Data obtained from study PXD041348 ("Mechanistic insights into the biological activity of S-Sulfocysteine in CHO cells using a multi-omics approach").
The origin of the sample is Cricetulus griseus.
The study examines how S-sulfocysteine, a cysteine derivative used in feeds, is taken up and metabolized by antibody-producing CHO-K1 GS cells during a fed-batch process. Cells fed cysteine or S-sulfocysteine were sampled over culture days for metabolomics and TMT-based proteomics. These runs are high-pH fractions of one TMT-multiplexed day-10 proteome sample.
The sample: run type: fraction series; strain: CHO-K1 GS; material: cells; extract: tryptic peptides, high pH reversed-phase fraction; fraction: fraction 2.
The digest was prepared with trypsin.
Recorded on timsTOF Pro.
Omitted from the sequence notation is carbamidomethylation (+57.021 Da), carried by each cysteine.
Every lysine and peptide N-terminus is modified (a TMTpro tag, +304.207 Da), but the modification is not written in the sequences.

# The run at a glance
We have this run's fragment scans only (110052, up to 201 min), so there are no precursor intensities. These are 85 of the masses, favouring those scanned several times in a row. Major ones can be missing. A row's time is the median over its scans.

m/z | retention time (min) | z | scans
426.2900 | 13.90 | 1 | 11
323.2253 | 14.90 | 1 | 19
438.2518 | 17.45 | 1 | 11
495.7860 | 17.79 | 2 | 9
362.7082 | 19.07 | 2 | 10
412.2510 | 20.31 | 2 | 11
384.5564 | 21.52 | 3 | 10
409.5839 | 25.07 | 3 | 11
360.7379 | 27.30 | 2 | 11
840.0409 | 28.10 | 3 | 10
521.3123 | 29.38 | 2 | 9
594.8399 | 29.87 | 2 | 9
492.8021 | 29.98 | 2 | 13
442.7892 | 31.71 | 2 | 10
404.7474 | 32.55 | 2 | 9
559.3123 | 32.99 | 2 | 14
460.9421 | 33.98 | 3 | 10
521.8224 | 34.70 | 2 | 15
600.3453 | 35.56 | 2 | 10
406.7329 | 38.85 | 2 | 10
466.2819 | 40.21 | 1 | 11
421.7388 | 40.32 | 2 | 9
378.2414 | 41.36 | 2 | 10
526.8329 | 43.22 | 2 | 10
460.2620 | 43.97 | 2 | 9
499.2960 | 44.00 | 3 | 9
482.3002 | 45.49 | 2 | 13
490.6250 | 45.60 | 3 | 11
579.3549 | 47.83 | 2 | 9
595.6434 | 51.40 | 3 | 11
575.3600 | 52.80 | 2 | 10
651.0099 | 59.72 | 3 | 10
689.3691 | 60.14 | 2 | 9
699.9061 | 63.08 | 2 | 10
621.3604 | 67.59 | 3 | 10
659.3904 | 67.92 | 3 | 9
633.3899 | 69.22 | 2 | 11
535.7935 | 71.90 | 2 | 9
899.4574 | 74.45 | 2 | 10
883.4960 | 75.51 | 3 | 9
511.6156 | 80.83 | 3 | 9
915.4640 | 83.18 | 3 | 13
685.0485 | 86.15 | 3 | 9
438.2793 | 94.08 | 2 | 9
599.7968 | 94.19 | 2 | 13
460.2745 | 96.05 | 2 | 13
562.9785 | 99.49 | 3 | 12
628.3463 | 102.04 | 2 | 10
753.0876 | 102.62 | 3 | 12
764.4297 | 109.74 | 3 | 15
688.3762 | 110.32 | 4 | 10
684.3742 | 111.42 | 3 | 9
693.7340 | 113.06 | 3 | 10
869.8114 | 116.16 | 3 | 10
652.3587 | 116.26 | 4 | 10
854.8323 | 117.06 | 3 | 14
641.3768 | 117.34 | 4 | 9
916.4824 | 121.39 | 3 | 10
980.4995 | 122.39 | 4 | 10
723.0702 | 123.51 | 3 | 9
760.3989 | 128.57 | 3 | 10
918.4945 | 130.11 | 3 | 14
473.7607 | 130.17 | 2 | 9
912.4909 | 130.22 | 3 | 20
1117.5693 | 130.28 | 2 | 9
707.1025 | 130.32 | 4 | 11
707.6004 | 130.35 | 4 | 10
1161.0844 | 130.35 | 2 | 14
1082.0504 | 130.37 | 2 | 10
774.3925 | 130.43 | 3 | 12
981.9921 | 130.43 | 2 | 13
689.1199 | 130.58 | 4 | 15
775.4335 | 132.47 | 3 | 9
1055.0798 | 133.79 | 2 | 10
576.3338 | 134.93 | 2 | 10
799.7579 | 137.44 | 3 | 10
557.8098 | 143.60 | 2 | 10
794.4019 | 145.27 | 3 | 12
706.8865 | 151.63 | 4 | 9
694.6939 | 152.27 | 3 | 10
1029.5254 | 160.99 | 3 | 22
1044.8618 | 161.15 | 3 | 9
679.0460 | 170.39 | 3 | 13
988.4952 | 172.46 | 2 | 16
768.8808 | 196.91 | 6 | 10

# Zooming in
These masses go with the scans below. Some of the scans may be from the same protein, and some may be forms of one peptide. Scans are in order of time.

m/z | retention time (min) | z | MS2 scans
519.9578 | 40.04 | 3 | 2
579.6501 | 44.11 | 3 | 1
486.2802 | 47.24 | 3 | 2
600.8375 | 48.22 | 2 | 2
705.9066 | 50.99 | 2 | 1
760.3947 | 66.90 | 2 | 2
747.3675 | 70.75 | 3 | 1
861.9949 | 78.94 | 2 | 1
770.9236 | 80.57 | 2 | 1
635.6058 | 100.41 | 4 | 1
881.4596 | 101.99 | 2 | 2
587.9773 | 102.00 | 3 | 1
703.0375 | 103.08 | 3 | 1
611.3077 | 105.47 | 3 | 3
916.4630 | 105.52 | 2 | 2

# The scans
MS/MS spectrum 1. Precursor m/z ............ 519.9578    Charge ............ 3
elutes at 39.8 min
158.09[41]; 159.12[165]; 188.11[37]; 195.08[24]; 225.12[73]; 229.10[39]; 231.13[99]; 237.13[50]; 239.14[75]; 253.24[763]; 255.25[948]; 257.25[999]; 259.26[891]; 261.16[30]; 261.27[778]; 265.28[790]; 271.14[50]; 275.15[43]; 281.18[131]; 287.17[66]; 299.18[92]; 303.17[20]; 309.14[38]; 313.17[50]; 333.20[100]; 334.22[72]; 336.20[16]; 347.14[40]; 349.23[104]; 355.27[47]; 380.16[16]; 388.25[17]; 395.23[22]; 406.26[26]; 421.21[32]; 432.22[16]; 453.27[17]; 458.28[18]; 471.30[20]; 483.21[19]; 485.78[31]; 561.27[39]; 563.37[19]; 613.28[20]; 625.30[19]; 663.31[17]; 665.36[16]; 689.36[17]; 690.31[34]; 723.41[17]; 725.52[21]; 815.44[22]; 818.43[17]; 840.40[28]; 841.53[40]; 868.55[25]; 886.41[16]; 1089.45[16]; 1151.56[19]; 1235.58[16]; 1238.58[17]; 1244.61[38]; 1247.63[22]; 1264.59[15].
Peak labels:
158.09: y1-NH3
303.17: y2
432.22: y3
561.27: y4
690.31: y5
868.55: b2
Rank 1: KMEEEQR
Match confidence: low, 55%
Source protein: Telomerase RNA component interacting RNase (Trir, A0A3L7HZL9), if the peptide is right

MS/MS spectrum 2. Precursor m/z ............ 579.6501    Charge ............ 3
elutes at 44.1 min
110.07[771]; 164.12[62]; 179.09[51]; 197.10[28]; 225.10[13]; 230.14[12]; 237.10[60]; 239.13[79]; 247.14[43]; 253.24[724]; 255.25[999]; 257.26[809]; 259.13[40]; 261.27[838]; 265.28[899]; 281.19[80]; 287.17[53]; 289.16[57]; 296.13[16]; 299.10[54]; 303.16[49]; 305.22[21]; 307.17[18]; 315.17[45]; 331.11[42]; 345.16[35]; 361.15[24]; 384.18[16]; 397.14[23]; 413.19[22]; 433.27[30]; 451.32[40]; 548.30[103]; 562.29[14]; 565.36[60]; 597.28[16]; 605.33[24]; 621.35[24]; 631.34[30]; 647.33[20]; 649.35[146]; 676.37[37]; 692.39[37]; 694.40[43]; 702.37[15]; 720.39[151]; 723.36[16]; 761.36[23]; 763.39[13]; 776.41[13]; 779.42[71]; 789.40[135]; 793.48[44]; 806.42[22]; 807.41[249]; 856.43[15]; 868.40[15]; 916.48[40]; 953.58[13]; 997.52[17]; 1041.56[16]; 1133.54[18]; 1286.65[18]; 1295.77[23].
Peak labels:
110.07: immonium H
305.22: intact tag
433.27: b1
451.32: y1
548.30: b2
565.36: y2
621.35: a3
631.34: b3-H2O
649.35: b3
692.39: a4
694.40: y3
702.37: b4-H2O
720.39: b4
779.42: a5
789.40: b5-H2O
793.48: y4
807.41: b5
1286.65: b9
Rank 1: QDTASHVENK
Match confidence: very high, 99%
Source protein: Condensin complex subunit 2 (Ncaph, A0A9J7JTW2)

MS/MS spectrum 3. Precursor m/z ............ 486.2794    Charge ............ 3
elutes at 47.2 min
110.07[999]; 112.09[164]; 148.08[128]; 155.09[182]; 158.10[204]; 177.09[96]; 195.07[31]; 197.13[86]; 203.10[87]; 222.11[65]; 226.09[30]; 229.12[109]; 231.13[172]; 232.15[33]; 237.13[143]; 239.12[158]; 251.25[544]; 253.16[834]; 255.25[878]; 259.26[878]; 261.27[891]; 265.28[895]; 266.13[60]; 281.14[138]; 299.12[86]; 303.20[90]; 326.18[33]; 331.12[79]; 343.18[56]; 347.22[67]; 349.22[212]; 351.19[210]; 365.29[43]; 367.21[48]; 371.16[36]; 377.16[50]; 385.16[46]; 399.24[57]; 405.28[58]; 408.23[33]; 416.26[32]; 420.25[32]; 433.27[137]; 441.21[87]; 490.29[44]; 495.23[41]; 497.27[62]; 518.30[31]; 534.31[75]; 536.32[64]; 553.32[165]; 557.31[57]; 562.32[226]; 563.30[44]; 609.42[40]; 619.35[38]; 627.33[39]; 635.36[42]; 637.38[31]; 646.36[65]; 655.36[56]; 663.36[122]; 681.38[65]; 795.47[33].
Peak labels:
110.07: immonium H
158.10: y1-NH3
399.24: y3-NH3
405.28: a1
416.26: y3
433.27: b1
553.32: y4
562.32: b2
635.36: a3
663.36: b3
681.38: y5
Rank 1: QETIQHQLR
Match confidence: very high, 98%
Source protein: Intraflagellar transport protein 81 homolog (Ift81, A0A9J7JH52)

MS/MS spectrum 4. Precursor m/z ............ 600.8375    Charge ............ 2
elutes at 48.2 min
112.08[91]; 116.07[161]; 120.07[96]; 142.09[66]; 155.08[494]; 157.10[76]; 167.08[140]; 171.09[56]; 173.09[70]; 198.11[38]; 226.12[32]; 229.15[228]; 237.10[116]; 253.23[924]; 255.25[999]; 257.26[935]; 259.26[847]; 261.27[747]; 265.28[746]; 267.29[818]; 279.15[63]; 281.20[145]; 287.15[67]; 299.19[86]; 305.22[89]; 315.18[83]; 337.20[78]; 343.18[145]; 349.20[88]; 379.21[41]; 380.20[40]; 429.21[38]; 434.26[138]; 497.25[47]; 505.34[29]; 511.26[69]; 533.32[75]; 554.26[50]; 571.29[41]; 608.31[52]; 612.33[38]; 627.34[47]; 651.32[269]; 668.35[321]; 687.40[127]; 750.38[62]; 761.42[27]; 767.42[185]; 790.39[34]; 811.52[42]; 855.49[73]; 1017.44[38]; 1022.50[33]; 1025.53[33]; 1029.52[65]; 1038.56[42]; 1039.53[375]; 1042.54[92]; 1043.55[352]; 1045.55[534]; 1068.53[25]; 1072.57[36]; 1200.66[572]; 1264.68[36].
Peak labels:
434.26: b1
497.25: y6-NH3
505.34: a2
533.32: b2
554.26: y7-NH3
571.29: y7
651.32: y8-NH3
668.35: y8
687.40: b4
750.38: y9-NH3
767.42: y9
855.49: b6
1200.66: p
Rank 1: EVPGPAGGGR
Match confidence: high, 90%
Source protein: Telomerase RNA component interacting RNase (Trir, A0A3L7HZL9)

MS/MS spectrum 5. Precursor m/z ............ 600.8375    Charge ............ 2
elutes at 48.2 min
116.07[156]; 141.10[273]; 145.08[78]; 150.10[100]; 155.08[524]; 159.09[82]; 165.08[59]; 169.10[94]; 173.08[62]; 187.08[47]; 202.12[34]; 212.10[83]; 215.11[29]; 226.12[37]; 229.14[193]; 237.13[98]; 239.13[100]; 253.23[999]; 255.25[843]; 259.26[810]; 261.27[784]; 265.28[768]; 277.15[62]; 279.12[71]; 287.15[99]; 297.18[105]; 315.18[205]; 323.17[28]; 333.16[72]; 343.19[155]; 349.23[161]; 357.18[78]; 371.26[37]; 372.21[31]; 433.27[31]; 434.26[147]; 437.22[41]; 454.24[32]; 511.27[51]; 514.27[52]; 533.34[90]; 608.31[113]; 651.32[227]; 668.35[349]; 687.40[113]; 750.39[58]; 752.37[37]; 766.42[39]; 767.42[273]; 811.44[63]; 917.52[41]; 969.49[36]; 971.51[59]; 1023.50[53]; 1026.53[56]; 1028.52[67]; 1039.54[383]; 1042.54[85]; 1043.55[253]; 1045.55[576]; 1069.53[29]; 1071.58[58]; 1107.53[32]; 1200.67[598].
The same precursor as scan 4 and at about the same time. The peaks in common include scan 4's b1, b4, y8 and y9.
Peak labels:
215.11: y2-NH3
434.26: b1
514.27: y6
533.34: b2
651.32: y8-NH3
668.35: y8
687.40: b4
750.39: y9-NH3
767.42: y9
1200.67: p
Rank 1: EVPGPAGGGR
Match confidence: high, 90%
Source protein: Telomerase RNA component interacting RNase (Trir, A0A3L7HZL9)

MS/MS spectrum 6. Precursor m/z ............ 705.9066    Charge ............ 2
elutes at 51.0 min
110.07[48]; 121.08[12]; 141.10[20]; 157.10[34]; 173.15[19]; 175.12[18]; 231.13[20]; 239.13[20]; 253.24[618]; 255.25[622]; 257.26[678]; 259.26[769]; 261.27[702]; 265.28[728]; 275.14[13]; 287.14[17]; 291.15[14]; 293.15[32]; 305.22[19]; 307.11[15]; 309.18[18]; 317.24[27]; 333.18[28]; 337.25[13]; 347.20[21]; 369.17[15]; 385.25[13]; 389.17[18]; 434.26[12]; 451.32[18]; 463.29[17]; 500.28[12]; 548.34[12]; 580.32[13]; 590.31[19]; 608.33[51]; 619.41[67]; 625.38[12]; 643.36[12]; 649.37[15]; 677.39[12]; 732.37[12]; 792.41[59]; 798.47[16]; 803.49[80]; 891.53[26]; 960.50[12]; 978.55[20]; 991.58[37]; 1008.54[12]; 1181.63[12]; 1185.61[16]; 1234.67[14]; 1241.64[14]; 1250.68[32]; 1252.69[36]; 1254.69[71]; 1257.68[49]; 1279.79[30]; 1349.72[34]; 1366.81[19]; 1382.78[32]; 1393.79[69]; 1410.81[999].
Peak labels:
305.22: intact tag
451.32: y1
580.32: a3
590.31: b3-H2O
608.33: b3
619.41: y3
792.41: b5
803.49: y5
960.50: b7
991.58: y7
1410.81: p
Rank 1: DTSPSPAK
Match confidence: high, 90%
Source protein: RWD domain-containing protein (Rwdd2b, G3GT02)

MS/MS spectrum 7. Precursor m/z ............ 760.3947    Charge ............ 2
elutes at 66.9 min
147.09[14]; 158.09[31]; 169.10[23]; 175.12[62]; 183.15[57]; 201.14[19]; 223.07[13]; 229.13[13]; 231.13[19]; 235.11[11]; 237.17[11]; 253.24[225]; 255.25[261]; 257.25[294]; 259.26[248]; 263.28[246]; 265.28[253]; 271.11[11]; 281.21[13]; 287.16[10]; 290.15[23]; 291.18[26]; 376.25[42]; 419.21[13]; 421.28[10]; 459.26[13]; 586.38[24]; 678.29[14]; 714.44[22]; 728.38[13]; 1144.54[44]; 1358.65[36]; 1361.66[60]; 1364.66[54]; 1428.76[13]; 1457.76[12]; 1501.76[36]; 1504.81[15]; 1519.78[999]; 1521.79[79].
Peak labels:
175.12: y1
290.15: y2
376.25: b1
586.38: b3
678.29: y5
714.44: b4
1144.54: y9
1519.78: p
Rank 1: APLQQCVEDR
Match confidence: high, 90%
Source protein: Condensin complex subunit 2 (Ncaph, A0A9J7JTW2)

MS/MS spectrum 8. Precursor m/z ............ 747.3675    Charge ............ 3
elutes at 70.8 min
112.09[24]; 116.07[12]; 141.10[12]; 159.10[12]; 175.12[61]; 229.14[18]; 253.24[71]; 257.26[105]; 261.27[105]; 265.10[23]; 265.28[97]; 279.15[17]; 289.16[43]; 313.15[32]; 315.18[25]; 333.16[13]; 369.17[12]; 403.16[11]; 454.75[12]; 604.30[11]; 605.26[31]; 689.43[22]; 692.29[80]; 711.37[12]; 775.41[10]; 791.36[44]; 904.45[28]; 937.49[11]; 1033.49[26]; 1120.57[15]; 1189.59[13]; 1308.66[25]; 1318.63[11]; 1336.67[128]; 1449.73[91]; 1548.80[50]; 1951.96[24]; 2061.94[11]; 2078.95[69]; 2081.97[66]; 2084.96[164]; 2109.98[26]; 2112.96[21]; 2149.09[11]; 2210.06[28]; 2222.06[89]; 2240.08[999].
Peak labels:
112.09: immonium R-NH3
175.12: y1
289.16: y2
604.30: b8^2
605.26: y6
689.43: b3
692.29: y7
791.36: y8
904.45: y9
1033.49: y10
1120.57: b7
1189.59: b8-H2O
1308.66: a9
1318.63: b9-H2O
1336.67: b9
1449.73: b10
1548.80: b11
1951.96: b16
2240.08: p
Rank 1: RLDCSPSSELVSGGSDNR
Match confidence: very high, 99%
Source protein: Elongator complex protein 2 (Elp2, A0A8C2LN87)

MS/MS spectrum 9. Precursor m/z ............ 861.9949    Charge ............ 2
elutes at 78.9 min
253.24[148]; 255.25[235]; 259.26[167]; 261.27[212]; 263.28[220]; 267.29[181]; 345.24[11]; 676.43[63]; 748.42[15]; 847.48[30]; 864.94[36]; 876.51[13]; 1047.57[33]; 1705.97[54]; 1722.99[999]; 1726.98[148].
Peak labels:
676.43: y3
748.42: b4
847.48: b5
876.51: y5
1047.57: b7
1722.99: p
Rank 1: ESNLVAEPQK
Match confidence: high, 90%
Source protein: Condensin complex subunit 2 (Ncaph, A0A9J7JTW2)

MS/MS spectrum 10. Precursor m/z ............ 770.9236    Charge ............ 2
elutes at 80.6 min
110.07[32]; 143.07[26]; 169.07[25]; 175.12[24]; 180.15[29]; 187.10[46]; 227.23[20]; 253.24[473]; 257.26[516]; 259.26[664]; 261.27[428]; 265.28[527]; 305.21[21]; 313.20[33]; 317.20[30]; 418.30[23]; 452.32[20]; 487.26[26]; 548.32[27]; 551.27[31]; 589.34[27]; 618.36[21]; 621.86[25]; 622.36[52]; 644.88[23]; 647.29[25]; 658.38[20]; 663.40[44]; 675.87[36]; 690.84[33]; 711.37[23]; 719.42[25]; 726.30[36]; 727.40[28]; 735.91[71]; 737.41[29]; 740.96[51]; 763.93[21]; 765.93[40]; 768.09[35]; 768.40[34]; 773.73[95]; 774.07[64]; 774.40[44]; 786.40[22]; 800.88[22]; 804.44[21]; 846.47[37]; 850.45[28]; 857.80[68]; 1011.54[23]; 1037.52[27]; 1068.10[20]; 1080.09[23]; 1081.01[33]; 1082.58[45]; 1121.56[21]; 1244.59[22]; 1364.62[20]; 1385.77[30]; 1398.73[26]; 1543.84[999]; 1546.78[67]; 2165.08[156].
Peak labels: no assignments
Rank 1: no reliable match

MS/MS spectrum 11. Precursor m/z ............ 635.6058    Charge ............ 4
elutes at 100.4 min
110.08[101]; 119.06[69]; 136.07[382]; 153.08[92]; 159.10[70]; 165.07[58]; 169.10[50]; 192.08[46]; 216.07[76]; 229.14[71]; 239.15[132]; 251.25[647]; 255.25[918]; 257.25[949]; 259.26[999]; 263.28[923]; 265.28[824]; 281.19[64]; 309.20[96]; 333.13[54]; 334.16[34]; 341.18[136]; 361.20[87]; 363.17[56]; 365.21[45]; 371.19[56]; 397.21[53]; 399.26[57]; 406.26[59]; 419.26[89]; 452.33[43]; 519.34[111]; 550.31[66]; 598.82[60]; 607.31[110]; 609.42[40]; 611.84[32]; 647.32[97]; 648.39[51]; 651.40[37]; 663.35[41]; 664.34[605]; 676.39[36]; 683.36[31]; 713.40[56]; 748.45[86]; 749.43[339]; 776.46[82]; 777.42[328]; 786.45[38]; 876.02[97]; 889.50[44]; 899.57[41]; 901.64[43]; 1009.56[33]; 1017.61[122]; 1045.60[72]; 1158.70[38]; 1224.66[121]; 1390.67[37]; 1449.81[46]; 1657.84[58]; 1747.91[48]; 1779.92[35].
Peak labels:
406.26: b1
519.34: b2
611.84: y8^2
648.39: b3
776.46: b4
1009.56: y6
1449.81: y10
Rank 1: TIEQNLSNINVSEADRK
Match confidence: high, 90%
Source protein: Condensin complex subunit 2 (Ncaph, A0A9J7JTW2)

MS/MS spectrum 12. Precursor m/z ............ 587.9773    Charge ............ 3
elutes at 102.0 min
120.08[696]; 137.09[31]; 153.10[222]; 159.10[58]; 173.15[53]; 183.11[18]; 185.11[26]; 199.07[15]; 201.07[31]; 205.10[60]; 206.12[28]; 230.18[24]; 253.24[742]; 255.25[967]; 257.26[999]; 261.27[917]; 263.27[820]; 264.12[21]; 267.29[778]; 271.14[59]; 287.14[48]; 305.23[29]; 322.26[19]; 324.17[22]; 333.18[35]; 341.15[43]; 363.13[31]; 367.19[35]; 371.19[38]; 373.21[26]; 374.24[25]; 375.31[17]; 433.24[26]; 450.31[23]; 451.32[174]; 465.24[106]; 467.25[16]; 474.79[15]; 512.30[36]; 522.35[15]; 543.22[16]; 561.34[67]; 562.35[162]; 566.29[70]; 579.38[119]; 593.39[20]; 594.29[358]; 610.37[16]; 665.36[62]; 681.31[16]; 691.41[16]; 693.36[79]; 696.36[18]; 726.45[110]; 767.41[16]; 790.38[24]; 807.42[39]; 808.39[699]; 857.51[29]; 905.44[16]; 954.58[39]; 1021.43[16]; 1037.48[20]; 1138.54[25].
Peak labels:
120.08: immonium F
451.32: y1
465.24: b1
562.35: y2-NH3
566.29: a2
579.38: y2
594.29: b2
665.36: a3
693.36: b3
726.45: y3
808.39: b4
905.44: b5
Rank 1: CEVDPMFQK
Match confidence: very high, 99%
Source protein: Condensin complex subunit 2 (Ncaph, A0A9J7JTW2)

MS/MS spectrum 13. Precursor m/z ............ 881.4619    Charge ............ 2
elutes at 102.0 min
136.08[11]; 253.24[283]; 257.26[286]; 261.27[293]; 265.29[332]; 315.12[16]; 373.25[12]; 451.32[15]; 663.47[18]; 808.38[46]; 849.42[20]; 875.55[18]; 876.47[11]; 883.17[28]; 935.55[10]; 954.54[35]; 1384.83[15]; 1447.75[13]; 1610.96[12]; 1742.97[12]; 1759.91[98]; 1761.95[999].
Peak labels:
451.32: y1
808.38: b4
954.54: y5
Rank 1: CEVDPMFQK
Match confidence: high, 90%
Source protein: Condensin complex subunit 2 (Ncaph, A0A9J7JTW2)

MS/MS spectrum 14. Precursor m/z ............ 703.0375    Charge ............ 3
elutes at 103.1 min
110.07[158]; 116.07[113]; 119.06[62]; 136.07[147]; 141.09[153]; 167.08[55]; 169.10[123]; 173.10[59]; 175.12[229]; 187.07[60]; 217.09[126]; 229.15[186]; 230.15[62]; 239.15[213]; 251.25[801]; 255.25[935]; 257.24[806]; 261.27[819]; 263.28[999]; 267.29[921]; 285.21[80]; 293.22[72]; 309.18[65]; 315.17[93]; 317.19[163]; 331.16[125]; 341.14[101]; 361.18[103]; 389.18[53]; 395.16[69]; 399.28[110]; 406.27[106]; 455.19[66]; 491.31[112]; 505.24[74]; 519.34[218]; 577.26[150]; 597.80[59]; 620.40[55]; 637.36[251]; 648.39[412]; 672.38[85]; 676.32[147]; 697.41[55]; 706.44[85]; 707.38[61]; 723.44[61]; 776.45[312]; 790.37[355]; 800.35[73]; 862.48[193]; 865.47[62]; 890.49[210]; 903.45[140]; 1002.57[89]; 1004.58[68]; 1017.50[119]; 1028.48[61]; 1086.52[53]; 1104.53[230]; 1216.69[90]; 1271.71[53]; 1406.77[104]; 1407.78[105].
Compared with scan 11, the neutral mass is about 432.30 Da lighter. Shared peaks include scan 11's b1, b2, b3 and b4. Shifted by that mass: that scan's y6 to 577.26 (y5 here), y10 to 1017.50 (y9 here).
Peak labels:
175.12: y1
361.18: y3
406.27: b1
519.34: b2
577.26: y5
620.40: a3
648.39: b3
676.32: y6
776.45: b4
790.37: y7
890.49: b5
903.45: y8
1017.50: y9
1086.52: y10-H2O
1104.53: y10
Rank 1: TIEQNLSNINVSEADR
Match confidence: very high, 99%
Source protein: Condensin complex subunit 2 (Ncaph, A0A9J7JTW2)

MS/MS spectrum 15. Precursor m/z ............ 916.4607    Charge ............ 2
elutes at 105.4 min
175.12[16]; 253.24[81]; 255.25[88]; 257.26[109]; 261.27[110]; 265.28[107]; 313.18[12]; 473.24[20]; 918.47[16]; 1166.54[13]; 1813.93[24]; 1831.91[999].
Peak labels:
175.12: y1
473.24: y4
1166.54: y10
1831.91: p
Rank 1: VFDLQYSSDSPNR
Match confidence: high, 90%
Source protein: Condensin complex subunit 2 (Ncaph, A0A9J7JTW2)

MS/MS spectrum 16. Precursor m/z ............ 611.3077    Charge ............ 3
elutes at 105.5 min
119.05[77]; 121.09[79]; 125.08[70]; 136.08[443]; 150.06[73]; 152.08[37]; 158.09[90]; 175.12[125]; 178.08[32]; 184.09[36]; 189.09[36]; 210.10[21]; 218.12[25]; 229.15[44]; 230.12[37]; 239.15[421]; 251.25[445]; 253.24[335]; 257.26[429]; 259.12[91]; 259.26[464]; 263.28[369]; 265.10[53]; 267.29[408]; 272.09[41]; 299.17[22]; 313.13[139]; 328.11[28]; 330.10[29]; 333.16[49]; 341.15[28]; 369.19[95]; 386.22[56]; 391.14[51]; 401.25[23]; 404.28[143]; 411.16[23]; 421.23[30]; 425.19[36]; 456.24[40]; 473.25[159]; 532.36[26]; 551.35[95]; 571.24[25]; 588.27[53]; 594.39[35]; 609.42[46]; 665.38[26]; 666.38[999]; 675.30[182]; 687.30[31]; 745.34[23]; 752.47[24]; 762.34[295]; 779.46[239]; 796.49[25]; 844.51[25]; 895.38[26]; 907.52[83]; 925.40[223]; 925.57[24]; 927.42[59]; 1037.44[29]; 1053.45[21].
Peak labels:
136.08: immonium Y
175.12: y1
369.19: y3-NH3
404.28: b1
473.25: y4
551.35: b2
571.24: y5-NH3
588.27: y5
666.38: b3
675.30: y6
762.34: y7
779.46: b4
907.52: b5
925.40: y8
1053.45: y9
Rank 1: VFDLQYSSDSPNR
Match confidence: very high, 99%
Source protein: Condensin complex subunit 2 (Ncaph, A0A9J7JTW2)

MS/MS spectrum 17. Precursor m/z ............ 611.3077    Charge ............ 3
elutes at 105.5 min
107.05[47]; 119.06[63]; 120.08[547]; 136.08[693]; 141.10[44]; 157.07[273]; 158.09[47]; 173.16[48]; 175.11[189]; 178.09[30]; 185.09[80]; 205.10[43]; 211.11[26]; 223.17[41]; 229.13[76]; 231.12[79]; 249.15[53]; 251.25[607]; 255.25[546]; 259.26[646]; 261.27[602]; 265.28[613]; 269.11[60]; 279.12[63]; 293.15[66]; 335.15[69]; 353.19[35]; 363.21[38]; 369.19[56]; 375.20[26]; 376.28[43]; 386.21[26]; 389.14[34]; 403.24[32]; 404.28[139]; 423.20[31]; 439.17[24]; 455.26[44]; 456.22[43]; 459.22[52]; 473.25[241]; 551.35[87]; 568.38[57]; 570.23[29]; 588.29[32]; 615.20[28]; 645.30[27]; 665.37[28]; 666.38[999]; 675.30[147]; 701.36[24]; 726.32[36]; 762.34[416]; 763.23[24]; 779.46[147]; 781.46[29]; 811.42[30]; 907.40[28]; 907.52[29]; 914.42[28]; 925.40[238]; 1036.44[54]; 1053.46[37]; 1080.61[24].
Same precursor as scan 16 and at about the same time. Shared peaks include that scan's b3, b4, b5, y4, y6, y7, y8 and y9.
Peak labels:
120.08: immonium F
136.08: immonium Y
158.09: y1-NH3
185.09: internal SP
369.19: y3-NH3
376.28: a1
386.21: y3
404.28: b1
456.22: y4-NH3
473.25: y4
551.35: b2
666.38: b3
675.30: y6
762.34: y7
779.46: b4
907.40: y8-H2O
907.52: b5
925.40: y8
1036.44: y9-NH3
1053.46: y9
Rank 1: VFDLQYSSDSPNR
Match confidence: very high, 99%
Source protein: Condensin complex subunit 2 (Ncaph, A0A9J7JTW2)

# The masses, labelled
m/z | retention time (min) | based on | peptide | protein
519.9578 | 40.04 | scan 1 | KMEEEQR (uncertain) | Trir, if the peptide is right
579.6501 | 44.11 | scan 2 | QDTASHVENK | Ncaph
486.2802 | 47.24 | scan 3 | QETIQHQLR | Ift81
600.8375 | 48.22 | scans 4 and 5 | EVPGPAGGGR | Trir
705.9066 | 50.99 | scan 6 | DTSPSPAK | Rwdd2b
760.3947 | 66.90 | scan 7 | APLQQCVEDR | Ncaph
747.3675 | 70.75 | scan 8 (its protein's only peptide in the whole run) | RLDCSPSSELVSGGSDNR | Elp2 (rests on one peptide)
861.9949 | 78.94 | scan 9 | ESNLVAEPQK | Ncaph
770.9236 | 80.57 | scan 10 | no label | -
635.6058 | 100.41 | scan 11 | TIEQNLSNINVSEADRK | Ncaph
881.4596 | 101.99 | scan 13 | CEVDPMFQK | Ncaph
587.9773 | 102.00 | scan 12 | CEVDPMFQK | Ncaph
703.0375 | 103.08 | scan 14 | TIEQNLSNINVSEADR | Ncaph
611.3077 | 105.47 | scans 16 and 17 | VFDLQYSSDSPNR | Ncaph
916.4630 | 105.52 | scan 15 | VFDLQYSSDSPNR | Ncaph

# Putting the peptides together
- Scans 2, 7, 9, 11, 12, 13, 14, 15, 16 and 17: 7 peptides of Condensin complex subunit 2 (Ncaph, A0A9J7JTW2). These scans cover residues 73-85, 216-241, 298-307, 446-455 and 611-620 of its 734 residues.